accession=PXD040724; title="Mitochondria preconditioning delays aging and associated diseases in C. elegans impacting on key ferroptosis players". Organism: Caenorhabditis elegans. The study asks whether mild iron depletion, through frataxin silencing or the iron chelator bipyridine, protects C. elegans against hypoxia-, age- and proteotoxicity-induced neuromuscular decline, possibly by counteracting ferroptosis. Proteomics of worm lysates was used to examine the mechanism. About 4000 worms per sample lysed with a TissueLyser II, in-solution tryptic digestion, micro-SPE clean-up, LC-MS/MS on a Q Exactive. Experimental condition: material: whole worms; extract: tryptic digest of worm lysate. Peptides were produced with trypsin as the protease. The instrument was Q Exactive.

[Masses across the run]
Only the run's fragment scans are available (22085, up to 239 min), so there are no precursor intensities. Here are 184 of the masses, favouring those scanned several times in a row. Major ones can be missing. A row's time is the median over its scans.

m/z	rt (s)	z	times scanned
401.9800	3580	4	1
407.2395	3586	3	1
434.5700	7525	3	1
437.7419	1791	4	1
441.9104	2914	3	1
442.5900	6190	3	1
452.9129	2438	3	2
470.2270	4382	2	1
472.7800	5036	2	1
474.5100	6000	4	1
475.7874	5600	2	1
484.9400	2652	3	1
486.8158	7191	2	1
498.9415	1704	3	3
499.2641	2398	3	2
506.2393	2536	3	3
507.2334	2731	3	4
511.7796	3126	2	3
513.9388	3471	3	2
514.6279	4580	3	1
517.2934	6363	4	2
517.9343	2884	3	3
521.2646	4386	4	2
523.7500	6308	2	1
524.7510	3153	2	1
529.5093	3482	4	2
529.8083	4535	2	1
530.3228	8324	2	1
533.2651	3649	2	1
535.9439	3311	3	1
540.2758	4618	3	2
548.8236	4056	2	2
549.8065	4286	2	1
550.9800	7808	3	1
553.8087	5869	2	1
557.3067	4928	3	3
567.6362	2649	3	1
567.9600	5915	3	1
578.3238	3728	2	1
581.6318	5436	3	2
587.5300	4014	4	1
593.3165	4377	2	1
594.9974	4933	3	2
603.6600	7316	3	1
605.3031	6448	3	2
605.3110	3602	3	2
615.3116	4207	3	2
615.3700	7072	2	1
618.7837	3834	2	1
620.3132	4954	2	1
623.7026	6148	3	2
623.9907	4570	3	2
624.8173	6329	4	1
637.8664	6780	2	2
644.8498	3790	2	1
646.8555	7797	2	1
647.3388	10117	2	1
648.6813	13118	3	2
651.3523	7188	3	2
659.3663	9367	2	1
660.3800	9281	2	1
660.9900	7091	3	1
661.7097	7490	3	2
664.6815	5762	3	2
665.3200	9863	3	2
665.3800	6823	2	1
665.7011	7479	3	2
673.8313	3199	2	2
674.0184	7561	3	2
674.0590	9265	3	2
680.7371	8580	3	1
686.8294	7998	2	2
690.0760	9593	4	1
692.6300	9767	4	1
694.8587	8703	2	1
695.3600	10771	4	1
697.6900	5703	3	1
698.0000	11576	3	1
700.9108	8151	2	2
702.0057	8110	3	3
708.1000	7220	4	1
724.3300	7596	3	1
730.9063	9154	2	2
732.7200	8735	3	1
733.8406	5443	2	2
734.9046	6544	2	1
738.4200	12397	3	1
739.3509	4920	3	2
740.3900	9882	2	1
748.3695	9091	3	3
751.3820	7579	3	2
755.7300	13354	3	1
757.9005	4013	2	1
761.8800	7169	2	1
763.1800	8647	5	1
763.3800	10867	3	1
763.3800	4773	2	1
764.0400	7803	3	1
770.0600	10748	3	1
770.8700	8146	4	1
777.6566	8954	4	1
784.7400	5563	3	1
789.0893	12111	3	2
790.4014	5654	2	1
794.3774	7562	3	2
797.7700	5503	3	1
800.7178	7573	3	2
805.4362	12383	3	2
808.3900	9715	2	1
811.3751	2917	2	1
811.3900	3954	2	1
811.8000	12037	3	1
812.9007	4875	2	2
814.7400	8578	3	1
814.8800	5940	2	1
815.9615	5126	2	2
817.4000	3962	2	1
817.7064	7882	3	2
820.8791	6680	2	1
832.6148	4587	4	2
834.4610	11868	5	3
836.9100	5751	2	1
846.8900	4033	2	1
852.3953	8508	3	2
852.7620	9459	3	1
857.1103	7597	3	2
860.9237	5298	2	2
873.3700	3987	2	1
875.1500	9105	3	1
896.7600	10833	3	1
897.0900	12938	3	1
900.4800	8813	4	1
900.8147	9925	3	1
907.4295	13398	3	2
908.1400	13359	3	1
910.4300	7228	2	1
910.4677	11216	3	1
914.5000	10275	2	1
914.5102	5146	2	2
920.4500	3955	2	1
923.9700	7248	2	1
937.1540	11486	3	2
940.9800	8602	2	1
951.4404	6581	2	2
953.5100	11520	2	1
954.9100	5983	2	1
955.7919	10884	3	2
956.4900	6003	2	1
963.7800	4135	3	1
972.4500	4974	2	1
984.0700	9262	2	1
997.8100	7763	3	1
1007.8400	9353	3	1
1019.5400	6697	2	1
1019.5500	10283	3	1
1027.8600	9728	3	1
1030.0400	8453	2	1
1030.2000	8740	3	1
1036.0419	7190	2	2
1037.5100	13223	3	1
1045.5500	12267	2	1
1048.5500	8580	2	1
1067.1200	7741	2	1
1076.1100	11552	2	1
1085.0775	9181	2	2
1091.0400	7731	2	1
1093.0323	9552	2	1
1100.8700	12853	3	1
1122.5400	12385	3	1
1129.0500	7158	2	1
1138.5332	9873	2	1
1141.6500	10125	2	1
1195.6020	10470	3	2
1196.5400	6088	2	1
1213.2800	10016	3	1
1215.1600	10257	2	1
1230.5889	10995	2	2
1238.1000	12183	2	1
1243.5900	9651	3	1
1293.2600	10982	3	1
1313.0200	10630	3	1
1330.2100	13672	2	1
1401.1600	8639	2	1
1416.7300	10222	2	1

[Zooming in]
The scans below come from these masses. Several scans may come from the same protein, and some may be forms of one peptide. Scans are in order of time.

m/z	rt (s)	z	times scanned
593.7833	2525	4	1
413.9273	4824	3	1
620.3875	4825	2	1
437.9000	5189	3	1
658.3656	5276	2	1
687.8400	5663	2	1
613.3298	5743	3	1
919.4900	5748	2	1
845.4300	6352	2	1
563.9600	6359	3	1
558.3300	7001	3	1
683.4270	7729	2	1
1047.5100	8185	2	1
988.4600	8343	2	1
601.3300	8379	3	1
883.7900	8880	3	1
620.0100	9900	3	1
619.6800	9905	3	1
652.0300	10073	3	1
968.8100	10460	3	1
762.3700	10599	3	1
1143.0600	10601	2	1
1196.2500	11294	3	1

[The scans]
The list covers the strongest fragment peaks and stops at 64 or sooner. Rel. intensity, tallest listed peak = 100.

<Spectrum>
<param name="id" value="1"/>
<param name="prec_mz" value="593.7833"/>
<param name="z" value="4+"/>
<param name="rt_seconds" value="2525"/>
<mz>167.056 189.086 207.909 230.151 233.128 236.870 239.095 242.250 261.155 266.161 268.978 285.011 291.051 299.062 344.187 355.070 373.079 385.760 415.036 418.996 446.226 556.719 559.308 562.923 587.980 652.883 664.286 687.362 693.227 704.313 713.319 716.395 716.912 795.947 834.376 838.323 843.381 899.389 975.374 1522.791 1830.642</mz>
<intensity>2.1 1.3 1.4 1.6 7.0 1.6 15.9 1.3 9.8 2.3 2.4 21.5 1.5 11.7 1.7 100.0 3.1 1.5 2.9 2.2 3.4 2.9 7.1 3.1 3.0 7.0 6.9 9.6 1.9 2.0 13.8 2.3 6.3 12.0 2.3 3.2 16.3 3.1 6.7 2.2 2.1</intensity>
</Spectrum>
Peak labels:
261.155	y2 +NK
838.323	y7
975.374	y8 +H
556.719	y9^2 +H
713.319	y12^2 +VTI
843.381	y14^2 +PY
230.151	b2 +TK
446.226	b4 +TD
559.308	b5 +I
687.362	b6 +Q
344.187	b6^2
704.313	y12-18^2
834.376	y14-18^2
Suggested sequence: TKTDIQPYVTIHHNC[Carbamidomethyl]GMDNK
Match confidence: 0.90
Other possibilities: n/a

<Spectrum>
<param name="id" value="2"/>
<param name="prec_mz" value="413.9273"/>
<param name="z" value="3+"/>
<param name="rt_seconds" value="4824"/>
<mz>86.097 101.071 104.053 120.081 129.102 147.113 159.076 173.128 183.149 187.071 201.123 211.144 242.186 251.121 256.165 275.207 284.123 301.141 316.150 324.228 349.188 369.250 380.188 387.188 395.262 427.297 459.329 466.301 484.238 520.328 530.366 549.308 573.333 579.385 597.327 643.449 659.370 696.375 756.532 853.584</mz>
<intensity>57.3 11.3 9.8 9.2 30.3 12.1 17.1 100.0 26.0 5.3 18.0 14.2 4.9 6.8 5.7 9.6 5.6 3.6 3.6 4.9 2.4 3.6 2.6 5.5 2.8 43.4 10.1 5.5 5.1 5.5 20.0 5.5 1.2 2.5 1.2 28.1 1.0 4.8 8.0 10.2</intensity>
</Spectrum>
Peak labels:
147.113	y1 +K
275.207	y2 +K
459.329	y4 +AI
530.366	y5 +A
643.449	y6 +L
756.532	y7 +I
853.584	y8 +P
427.297	y8^2
520.328	y10^2 +DA
201.123	b2 +TV
316.150	b3 +D
387.188	b4 +A
484.238	b5 +P
597.327	b6 +I
129.102	y1-18
173.128	a2
159.076	int DA-28
183.149	int PI-28
187.071	int DA
211.144	int PI
242.186	int IK
256.165	int LAA
284.123	int DAP
324.228	int PIL
369.250	int ILAA
395.262	int APIL
466.301	int PILAA
579.385	int PILAAI
86.097	imm(L/I)
Suggested sequence: TVDAPILAAIKK
Match confidence: 0.99
Other possibilities: n/a

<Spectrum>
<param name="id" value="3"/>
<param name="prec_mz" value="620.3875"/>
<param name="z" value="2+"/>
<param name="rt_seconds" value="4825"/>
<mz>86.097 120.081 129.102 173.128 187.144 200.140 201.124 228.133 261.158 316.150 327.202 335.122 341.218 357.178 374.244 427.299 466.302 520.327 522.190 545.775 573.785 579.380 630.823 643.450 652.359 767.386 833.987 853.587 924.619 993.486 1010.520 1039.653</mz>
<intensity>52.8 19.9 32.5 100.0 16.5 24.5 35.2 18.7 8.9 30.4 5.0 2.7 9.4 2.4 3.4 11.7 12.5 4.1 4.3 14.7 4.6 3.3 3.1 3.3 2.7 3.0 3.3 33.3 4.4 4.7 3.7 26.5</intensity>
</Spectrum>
Same neutral mass as scan 2, in a different charge state and at about the same time. The peaks in common include scan 2's b2, b3, y6, y8, y8^2 and y10^2.
Peak labels:
643.450	y6
853.587	y8 +PI
427.299	y8^2
924.619	y9 +A
1039.653	y10 +D
520.327	y10^2
201.124	b2 +TV
316.150	b3 +D
129.102	y1-18
173.128	a2
466.302	int PILAA
86.097	imm(L/I)
Suggested sequence: TVDAPILAAIKK
Match confidence: 0.90
Other possibilities: n/a

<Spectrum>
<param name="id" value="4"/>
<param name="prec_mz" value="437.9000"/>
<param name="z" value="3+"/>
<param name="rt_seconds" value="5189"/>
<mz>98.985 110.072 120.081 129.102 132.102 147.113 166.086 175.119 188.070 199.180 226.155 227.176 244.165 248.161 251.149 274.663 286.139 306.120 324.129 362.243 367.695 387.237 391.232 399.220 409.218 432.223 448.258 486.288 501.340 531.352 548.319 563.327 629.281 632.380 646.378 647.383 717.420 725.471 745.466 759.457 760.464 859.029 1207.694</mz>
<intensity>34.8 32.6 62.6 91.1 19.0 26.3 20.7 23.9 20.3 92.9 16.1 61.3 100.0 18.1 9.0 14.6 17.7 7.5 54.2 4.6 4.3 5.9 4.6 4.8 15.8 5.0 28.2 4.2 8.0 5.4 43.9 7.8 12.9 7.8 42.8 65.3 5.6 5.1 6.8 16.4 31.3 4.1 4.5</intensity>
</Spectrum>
Peak labels: nothing assigned
Suggested sequence: none found

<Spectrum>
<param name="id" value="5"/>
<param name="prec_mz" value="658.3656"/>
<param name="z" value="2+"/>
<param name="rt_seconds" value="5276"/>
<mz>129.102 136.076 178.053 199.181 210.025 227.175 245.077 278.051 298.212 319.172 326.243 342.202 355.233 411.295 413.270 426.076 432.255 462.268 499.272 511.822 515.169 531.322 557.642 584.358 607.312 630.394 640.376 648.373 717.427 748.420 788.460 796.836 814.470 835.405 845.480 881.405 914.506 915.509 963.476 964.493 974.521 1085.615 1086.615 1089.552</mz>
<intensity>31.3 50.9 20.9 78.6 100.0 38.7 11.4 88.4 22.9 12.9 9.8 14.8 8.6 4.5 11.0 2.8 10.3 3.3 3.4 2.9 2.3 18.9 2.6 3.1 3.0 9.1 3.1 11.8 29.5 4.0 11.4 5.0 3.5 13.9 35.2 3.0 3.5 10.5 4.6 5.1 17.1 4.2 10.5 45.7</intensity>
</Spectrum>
Peak labels:
319.172	y3 +GSR
432.255	y4 +I
531.322	y5 +V
630.394	y6 +V
717.427	y7 +S
788.460	y8 +A
845.480	y9 +G
974.521	y10 +E
1089.552	y11 +D
227.175	b2 +LL
342.202	b3 +D
199.181	a2
245.077	int DE
Suggested sequence: LLDEGASVVIGSR
Match confidence: 0.99
Other possibilities: n/a

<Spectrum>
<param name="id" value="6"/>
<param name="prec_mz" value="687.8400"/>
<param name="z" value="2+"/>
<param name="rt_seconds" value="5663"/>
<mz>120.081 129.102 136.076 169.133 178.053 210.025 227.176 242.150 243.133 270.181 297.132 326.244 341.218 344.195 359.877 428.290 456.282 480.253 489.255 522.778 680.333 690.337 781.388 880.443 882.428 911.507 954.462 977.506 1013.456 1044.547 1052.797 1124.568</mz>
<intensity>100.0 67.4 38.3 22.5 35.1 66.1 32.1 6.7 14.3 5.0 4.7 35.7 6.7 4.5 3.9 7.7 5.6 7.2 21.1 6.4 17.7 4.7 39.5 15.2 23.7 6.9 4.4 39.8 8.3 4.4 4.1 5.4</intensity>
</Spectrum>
Peak labels:
680.333	y5
781.388	y6 +T
880.443	y7 +V
977.506	y8 +P
489.255	y8^2
1124.568	y9 +F
480.253	y8-18^2
344.195	int FPV
120.081	imm(F)
136.076	imm(Y)
Suggested sequence: YSFPVTYENVR
Match confidence: 0.99
Other possibilities: n/a

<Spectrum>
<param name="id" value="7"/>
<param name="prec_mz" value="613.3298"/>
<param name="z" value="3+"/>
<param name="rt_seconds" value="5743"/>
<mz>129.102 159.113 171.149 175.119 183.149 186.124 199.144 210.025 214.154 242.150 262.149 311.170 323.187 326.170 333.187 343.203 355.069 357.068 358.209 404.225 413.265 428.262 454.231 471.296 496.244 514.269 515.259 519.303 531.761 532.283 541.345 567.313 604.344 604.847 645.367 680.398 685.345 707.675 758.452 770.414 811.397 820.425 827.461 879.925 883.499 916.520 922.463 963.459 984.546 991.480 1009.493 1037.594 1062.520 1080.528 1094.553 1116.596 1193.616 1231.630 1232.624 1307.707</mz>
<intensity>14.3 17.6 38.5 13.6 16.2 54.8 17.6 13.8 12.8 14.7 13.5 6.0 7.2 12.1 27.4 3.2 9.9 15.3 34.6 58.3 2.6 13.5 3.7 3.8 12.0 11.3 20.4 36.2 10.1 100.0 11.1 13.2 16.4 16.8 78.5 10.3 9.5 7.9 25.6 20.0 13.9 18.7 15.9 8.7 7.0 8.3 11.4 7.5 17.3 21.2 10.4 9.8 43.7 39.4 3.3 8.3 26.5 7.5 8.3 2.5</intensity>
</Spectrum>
Peak labels:
175.119	y1 +R
262.149	y2 +S
333.187	y3 +A
404.225	y4 +A
532.283	y5 +Q
645.367	y6 +L
323.187	y6^2
758.452	y7 +L
916.520	y9 +SA
1116.596	y11 +EA
1231.630	y12 +D
820.425	y16^2
199.144	b2 +VV
922.463	b9
1009.493	b10 +S
1080.528	b11 +A
1193.616	b12 +L
514.269	y5-18
515.259	y5-17
991.480	b10-18
496.244	b10-18^2
1062.520	b11-18
531.761	b11-18^2
171.149	a2
214.154	int LQ-28
242.150	int LQ
1232.624	y12 iso1
Suggested sequence: VVTVAHDEASALLQAASR
Match confidence: 0.99
Other possibilities: n/a

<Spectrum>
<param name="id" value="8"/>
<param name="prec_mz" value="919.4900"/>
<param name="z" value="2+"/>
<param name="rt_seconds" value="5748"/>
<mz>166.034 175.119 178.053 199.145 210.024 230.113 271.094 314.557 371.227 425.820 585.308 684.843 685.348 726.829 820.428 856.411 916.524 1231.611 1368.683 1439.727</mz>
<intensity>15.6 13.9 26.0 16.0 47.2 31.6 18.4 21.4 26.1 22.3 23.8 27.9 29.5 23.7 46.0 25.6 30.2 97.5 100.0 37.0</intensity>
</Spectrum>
Same neutral mass as scan 7, at another charge and at about the same time. Recurring here: that scan's b2, y1, y9, y12 and y16^2.
Peak labels:
175.119	y1 +R
916.524	y9
1231.611	y12 +DEA
1368.683	y13 +H
684.843	y13^2
1439.727	y14 +A
820.428	y16^2 +TV
199.145	b2 +VV
230.113	int ASA
371.227	int VTVA
685.348	y13^2 iso1
Suggested sequence: VVTVAHDEASALLQAASR
Match confidence: 0.90
Other possibilities: n/a

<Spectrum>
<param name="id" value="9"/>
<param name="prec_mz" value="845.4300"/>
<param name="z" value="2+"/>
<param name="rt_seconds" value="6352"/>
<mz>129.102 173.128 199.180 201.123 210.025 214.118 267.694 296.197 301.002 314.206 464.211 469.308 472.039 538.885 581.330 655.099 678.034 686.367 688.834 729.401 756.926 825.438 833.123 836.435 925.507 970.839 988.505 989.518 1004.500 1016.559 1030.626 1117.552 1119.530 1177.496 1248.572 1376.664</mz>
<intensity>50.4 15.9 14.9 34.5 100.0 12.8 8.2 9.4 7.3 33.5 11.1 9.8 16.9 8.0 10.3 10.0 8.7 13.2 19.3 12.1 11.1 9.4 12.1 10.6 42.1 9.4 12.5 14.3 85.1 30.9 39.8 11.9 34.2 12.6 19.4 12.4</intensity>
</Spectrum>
Peak labels:
1004.500	y8
1119.530	y9 +D
1248.572	y10 +E
1376.664	y11 +K
688.834	y11^2
201.123	b2 +SL
314.206	b3 +L
686.367	b6 +KED
296.197	b3-18
173.128	a2
836.435	precursor-18^2
Suggested sequence: SLLKEDPSTMNWLR
Match confidence: 0.90
Other possibilities: n/a

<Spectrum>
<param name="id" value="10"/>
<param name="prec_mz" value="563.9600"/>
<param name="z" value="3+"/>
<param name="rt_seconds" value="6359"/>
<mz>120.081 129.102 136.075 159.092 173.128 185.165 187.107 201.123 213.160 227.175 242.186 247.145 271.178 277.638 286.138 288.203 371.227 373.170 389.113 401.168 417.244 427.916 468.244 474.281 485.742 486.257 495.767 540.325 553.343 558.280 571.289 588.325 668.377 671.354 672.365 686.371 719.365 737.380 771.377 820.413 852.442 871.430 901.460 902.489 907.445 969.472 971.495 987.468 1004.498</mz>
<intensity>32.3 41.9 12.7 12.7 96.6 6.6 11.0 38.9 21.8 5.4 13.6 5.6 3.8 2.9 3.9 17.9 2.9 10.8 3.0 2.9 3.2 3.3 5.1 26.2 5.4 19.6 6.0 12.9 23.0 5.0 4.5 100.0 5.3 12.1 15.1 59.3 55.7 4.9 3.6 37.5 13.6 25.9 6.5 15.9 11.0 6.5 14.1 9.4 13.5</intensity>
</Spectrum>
The same neutral mass as scan 9, at another charge and at about the same time. Recurring here: scan 9's b2, b6 and y8.
Peak labels:
288.203	y2 +LR
474.281	y3 +W
588.325	y4 +N
719.365	y5 +M
820.413	y6 +T
907.445	y7 +S
1004.498	y8 +P
201.123	b2 +SL
686.371	b6
971.495	b9 +PST
486.257	b9^2
271.178	y2-17
987.468	y8-17
852.442	b8-18
173.128	a2
558.280	precursor-17^3
227.175	int LL
242.186	int LK
286.138	int PST
371.227	int LKE
373.170	int KED
401.168	int DPST
159.092	imm(W)
Suggested sequence: SLLKEDPSTMNWLR
Match confidence: 0.99
Other possibilities: n/a

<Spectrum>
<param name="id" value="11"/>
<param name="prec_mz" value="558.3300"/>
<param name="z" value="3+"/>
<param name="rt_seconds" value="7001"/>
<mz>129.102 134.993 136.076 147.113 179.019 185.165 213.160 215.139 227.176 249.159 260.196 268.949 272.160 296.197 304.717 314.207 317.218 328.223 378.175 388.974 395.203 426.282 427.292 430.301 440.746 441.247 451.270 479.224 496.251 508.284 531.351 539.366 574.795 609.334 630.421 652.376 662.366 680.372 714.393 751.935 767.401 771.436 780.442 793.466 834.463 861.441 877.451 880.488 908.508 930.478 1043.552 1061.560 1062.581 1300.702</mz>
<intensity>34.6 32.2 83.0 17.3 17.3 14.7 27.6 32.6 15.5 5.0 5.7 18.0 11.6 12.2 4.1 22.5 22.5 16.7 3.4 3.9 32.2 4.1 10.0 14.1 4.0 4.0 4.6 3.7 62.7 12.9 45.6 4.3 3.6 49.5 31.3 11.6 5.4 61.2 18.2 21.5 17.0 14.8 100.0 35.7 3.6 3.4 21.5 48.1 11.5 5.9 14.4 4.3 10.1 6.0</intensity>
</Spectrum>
Peak labels:
147.113	y1 +K
260.196	y2 +I
317.218	y3 +G
430.301	y4 +L
531.351	y5 +T
630.421	y6 +V
908.508	y8 +DY
751.935	y13^2
780.442	y14^2 +G
426.282	b4
539.366	b5 +L
880.488	b8 +PED
440.746	b8^2
1043.552	b9 +Y
129.102	y1-18
771.436	y14-18^2
215.139	int TL
272.160	int TLG
296.197	int VTL-18
314.207	int VTL
136.076	imm(Y)
441.247	b8^2 iso1
Suggested sequence: IGVRLPEDYVTLGIK
Match confidence: 0.90
Other possibilities: n/a
Probably co-isolated: LKGNLGMYLALTGYR [z=3] - y3 395.203, y4 496.251, y5 609.334, y6 680.372, b7 714.393

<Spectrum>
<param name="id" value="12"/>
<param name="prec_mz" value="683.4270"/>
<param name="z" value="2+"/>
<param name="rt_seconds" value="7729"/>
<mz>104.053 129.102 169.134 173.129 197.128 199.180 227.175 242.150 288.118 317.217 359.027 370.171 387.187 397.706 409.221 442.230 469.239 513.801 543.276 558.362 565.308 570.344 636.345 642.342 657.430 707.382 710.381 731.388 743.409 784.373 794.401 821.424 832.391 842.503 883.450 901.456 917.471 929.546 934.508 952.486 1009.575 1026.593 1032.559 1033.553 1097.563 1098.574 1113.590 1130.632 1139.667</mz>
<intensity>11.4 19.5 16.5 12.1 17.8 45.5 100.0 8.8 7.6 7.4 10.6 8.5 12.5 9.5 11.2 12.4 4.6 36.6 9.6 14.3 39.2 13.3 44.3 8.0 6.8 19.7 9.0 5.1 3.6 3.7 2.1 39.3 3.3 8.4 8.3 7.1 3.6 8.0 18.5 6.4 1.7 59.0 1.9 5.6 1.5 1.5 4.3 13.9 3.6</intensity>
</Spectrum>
Peak labels:
317.217	y3 +IGK
558.362	y6 +GAI
657.430	y7 +V
842.503	y9 +NA
929.546	y10 +S
1026.593	y11 +P
513.801	y11^2
1139.667	y12 +I
570.344	y12^2
227.175	b2 +IL
129.102	y1-18
1009.575	y11-17
199.180	a2
242.150	int GAI
370.171	int PSNA
469.239	int PSNAV
Suggested sequence: ILIPSNAVGAIIGK
Match confidence: 0.99
Other possibilities: n/a

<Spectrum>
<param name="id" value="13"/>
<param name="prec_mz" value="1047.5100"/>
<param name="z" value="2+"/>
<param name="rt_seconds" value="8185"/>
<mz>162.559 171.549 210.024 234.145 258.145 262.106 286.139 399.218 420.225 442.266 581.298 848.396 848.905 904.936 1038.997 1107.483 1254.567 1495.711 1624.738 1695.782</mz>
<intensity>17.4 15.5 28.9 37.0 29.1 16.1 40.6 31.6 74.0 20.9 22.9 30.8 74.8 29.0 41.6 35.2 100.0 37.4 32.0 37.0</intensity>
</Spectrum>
Peak labels: nothing assigned
Suggested sequence: unknown

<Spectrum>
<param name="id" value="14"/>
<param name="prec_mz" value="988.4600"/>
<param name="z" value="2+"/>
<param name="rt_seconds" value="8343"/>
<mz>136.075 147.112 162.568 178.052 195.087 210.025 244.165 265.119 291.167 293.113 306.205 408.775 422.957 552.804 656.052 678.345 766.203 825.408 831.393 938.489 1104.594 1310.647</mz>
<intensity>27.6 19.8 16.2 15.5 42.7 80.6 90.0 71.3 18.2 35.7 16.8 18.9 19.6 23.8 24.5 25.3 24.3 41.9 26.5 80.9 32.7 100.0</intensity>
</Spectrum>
Peak labels: nothing assigned
Suggested sequence: none found

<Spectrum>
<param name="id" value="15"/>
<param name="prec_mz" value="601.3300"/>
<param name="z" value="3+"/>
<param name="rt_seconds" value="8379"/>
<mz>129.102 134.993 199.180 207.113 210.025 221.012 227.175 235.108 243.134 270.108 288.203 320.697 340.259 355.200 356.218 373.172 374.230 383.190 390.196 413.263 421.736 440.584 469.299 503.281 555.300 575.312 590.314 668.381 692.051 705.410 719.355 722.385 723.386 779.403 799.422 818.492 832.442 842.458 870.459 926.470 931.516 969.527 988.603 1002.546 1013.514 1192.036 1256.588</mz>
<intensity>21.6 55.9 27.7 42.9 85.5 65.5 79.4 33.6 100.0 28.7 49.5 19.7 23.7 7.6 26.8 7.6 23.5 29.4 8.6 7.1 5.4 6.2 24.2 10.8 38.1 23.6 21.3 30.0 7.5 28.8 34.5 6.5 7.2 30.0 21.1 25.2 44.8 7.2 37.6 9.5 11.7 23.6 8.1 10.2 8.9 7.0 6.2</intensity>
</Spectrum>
Peak labels:
390.196	y3 +QDK
503.281	y4 +I
590.314	y5 +S
719.355	y6 +E
832.442	y7 +I
931.516	y8 +V
1002.546	y9 +A
555.300	b5
668.381	b6 +I
799.422	b7 +M
870.459	b8 +A
969.527	b9 +V
129.102	y1-18
373.172	y3-17
Suggested sequence: GRLNNIMAVIESIQDK at M+1
Match confidence: 0.99
Other possibilities: n/a

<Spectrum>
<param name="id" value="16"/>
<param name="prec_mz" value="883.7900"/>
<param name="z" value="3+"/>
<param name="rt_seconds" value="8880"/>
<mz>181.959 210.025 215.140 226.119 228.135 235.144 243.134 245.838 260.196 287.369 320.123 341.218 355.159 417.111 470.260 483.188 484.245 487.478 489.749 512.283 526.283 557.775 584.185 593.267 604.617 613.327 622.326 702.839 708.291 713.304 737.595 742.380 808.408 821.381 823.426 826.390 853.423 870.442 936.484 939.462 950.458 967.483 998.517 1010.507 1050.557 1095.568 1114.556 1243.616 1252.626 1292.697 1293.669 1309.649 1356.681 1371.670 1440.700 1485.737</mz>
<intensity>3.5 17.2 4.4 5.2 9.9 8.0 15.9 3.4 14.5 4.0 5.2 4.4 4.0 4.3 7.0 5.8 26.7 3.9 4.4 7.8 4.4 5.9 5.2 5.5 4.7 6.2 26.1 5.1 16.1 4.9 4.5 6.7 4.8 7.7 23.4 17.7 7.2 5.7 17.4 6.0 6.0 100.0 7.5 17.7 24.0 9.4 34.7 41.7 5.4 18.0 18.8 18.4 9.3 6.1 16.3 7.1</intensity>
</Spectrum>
Peak labels:
260.196	y2 +LK
512.283	y4 +HD
613.327	y5 +T
742.380	y6 +E
870.442	y7 +Q
967.483	y8 +P
484.245	y8^2
1114.556	y9 +F
557.775	y9^2
1243.616	y10 +E
1356.681	y11 +L
1485.737	y12 +E
998.517	y17^2
823.426	b7
1050.557	b9 +LN
1292.697	b11 +LE
950.458	y8-17
215.140	int LE-28
226.119	int PQ
228.135	int LN
243.134	int LE
320.123	int DFG
341.218	int ILN
355.159	int PQE
470.260	int LNLE
483.188	int YDFG
593.267	int PQETH
708.291	int PQETHD
Suggested sequence: KVYDFGILNLELEFPQETHDLK at M+1
Match confidence: 0.98
Other possibilities: n/a

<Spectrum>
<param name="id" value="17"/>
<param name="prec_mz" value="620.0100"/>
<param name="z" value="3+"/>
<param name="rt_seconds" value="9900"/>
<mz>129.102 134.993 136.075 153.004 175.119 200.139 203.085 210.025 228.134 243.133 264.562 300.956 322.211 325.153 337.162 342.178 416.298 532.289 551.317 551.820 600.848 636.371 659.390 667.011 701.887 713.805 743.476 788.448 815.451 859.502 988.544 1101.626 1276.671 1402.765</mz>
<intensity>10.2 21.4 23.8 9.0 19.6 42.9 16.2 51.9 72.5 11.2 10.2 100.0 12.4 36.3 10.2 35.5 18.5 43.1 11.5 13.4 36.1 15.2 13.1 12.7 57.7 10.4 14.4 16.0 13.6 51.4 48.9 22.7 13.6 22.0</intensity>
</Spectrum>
Peak labels:
175.119	y1 +R
416.298	y3 +KI
659.390	y5 +QD
859.502	y7 +SI
988.544	y8 +E
1101.626	y9 +I
551.317	y9^2
600.848	y10^2 +V
636.371	y11^2 +A
1402.765	y12 +M
701.887	y12^2
815.451	y14^2 +NI
228.134	b2 +LN
342.178	b3 +N
325.153	b3-17
200.139	a2
203.085	int MA
243.133	int IE
551.820	y9^2 iso1
Suggested sequence: LNNIMAVIESIQDKIR at M+1
Match confidence: 0.99
Other possibilities: n/a

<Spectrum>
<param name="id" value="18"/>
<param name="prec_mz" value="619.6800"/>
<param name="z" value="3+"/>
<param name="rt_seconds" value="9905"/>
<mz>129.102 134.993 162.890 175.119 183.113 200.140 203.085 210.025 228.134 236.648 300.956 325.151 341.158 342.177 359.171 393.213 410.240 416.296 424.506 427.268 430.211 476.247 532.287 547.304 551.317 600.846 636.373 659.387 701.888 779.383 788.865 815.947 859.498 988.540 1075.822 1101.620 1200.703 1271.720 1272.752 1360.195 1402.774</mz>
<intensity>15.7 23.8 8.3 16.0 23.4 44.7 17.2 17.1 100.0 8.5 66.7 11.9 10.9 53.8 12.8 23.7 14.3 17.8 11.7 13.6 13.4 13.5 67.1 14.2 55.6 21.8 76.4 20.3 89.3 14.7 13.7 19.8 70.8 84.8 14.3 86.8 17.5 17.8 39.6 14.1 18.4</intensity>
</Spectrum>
Peak labels:
175.119	y1 +R
416.296	y3 +KI
659.387	y5 +QD
859.498	y7 +SI
988.540	y8 +E
1101.620	y9 +I
551.317	y9^2
1200.703	y10 +V
600.846	y10^2
1271.720	y11 +A
636.373	y11^2
1402.774	y12 +M
701.888	y12^2
228.134	b2 +LN
342.177	b3 +N
325.151	b3-17
200.140	a2
203.085	int MA
430.211	int NIMA
Suggested sequence: LNNIMAVIESIQDKIR
Match confidence: 0.99
Other possibilities: n/a

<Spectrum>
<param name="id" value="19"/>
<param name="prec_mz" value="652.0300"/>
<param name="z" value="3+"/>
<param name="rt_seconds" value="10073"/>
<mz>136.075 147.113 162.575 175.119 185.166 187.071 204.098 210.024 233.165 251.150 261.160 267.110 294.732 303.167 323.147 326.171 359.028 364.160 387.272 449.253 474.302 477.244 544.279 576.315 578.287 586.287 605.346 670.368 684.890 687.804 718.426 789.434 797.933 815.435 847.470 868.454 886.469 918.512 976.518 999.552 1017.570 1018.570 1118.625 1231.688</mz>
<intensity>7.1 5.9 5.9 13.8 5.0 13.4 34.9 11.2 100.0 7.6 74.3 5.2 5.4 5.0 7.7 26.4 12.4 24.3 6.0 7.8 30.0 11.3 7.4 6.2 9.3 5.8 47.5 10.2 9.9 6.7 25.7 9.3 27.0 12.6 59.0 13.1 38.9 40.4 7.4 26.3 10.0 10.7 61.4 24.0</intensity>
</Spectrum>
Peak labels:
175.119	y1 +R
387.272	y3 +IV
474.302	y4 +S
605.346	y5 +M
718.426	y6 +L
847.470	y7 +E
918.512	y8 +A
1017.570	y9 +V
1118.625	y10 +T
684.890	y12^2 +HI
797.933	y14^2 +PE
261.160	b2 +FL
1018.570	b9-18
233.165	a2
251.150	int HI
267.110	int EH
326.171	int VPE
364.160	int PEH
477.244	int PEHI
Suggested sequence: FLVPEHITVAELMSIVR
Match confidence: 0.99
Other possibilities: n/a

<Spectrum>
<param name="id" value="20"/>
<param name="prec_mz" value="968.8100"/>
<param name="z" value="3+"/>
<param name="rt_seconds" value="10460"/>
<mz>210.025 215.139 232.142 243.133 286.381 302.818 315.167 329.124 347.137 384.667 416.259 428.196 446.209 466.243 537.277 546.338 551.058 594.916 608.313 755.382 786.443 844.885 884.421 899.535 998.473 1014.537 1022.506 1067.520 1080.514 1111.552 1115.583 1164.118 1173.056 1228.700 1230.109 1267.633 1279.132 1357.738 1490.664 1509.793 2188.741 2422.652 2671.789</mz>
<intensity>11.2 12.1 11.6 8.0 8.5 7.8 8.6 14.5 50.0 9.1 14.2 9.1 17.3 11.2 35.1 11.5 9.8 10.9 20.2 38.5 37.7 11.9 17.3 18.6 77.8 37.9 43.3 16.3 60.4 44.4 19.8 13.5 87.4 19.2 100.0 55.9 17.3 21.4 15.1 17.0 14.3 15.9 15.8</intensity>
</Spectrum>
Peak labels:
232.142	y2 +GR
416.259	y4 +AL
786.443	y7 +QEI
899.535	y8 +I
1228.700	y11 +LTD
1357.738	y12 +E
1022.506	y19^2
1173.056	y21^2 +WD
1279.132	y23^2 +VL
347.137	b3 +MSQ
446.209	b4 +V
329.124	b3-18
428.196	b4-18
315.167	int SQV
Suggested sequence: MSQVLWDGGEDAEKELTDIQEIALGR at M+1
Match confidence: 0.90
Other possibilities: n/a

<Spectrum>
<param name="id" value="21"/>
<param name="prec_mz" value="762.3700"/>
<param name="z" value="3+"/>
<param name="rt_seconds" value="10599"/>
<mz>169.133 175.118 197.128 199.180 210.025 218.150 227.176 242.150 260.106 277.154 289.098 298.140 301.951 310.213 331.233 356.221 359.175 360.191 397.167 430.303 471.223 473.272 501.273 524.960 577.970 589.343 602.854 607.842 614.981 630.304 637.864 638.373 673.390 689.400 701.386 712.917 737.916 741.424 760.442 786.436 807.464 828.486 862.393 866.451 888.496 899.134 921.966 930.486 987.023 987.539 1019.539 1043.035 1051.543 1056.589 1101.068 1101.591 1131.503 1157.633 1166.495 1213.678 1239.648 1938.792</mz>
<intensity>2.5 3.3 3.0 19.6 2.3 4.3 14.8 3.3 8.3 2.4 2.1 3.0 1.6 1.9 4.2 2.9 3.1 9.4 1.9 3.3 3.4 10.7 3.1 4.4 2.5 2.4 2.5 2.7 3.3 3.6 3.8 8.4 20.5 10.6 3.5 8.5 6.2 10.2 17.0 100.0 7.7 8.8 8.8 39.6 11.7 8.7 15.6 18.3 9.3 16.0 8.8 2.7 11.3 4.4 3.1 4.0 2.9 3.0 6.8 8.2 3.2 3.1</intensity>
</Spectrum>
Peak labels:
218.150	y2 +AK
331.233	y3 +L
430.303	y4 +V
689.400	y6 +MQ
760.442	y7 +A
888.496	y8 +Q
1019.539	y9 +M
1166.495	b11
1101.591	y10-17
Suggested sequence: TSGFNEQSVSEVMQAMQVLAK at M+1
Match confidence: 0.90
Other possibilities: n/a

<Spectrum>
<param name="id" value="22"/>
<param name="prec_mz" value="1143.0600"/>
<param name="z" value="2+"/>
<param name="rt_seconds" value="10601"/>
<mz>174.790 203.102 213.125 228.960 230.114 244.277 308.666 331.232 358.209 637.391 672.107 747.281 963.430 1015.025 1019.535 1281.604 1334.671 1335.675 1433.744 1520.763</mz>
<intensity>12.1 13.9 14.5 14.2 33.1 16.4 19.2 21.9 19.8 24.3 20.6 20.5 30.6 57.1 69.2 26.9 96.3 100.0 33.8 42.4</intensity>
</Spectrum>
Peak labels:
331.232	y3 +LAK
1019.535	y9
1334.671	y12 +SEV
1433.744	y13 +V
1520.763	y14 +S
747.281	b7-17
1335.675	y12 iso1
Suggested sequence: TSGFNEQSVSEVMQAMQVLAK at M+1
Match confidence: 0.85
Other possibilities: TSGFN[Deamidated]EQSVSEVMQAMQVLAK (0.05)
Either deamidation, or the instrument picked a heavier isotope.

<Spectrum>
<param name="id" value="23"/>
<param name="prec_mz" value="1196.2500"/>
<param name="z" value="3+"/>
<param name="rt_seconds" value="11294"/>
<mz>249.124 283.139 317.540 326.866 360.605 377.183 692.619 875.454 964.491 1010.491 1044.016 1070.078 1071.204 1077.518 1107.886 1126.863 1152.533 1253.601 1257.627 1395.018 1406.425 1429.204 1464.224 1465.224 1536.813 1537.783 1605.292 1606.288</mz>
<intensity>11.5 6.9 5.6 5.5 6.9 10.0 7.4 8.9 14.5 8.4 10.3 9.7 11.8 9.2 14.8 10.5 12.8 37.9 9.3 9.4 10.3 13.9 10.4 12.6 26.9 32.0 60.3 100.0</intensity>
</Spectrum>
Peak labels:
964.491	y9
1152.533	y11 +GM
1253.601	y12 +T
1044.016	y19^2
1464.224	y27^2
1605.292	y30^2 +PNA
249.124	b2 +TF
377.183	b3 +Q
1077.518	y10-18
283.139	int PNA
Suggested sequence: TFQPNAADDLAELLDVKNTYITGMFQVEGGTAR at M+1
Match confidence: 0.50
Other possibilities: TFQPNAADDLAELLDVKN[Deamidated]TYITGMFQVEGGTAR (0.05); anything else (0.45)
Either deamidation, or the instrument picked a heavier isotope.

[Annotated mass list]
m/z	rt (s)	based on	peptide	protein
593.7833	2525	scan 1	TKTDIQPYVTIHHNC[Carbamidomethyl]GMDNK	ttr-48
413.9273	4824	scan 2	TVDAPILAAIKK	rpl-6
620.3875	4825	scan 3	TVDAPILAAIKK	rpl-6
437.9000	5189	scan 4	unassigned	-
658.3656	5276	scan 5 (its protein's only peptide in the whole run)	LLDEGASVVIGSR	dhrs-4 (rests on one peptide)
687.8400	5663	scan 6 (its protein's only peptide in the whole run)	YSFPVTYENVR	mrpl-16 (rests on one peptide)
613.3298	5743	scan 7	VVTVAHDEASALLQAASR	nova-1
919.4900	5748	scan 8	VVTVAHDEASALLQAASR	nova-1
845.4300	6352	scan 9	SLLKEDPSTMNWLR	ntl-9
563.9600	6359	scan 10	SLLKEDPSTMNWLR	ntl-9
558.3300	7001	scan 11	IGVRLPEDYVTLGIK	ttr-48
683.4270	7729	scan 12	ILIPSNAVGAIIGK	nova-1
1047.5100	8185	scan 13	unassigned	-
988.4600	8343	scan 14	unassigned	-
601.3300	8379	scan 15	GRLNNIMAVIESIQDK at M+1	nova-1
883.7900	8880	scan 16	KVYDFGILNLELEFPQETHDLK at M+1	ttr-48
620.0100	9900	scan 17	LNNIMAVIESIQDKIR at M+1	nova-1
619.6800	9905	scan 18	LNNIMAVIESIQDKIR	nova-1
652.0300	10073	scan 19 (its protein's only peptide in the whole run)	FLVPEHITVAELMSIVR	lgg-2 (rests on one peptide)
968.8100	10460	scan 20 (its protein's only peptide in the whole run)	MSQVLWDGGEDAEKELTDIQEIALGR at M+1	dhrs-4 (rests on one peptide)
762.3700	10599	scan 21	TSGFNEQSVSEVMQAMQVLAK at M+1	nova-1
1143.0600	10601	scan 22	TSGFNEQSVSEVMQAMQVLAK at M+1	nova-1
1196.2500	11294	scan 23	TFQPNAADDLAELLDVKNTYITGMFQVEGGTAR at M+1 (uncertain)	ttr-48, if the peptide is right

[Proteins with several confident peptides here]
- Scans 1, 11 and 16: 3 peptides of Transthyretin-like family protein (ttr-48, Q23378). These scans cover residues 92-111, 121-135 and 138-159 of its 164 residues. Scan 23 may belong here too.
- Scans 5 and 20: 2 peptides of Dehydrogenase/reductase SDR family member 4 (dhrs-4, G5EGA6). These scans cover residues 30-42 and 198-223 of its 260 residues.
- Scans 7, 8, 12, 15, 17, 18, 21 and 22: 5 peptides of K Homology domain-containing protein (nova-1, A0A4V0ILI5). These scans cover residues 50-63, 100-117, 189-206 and 333-353 of its 417 residues.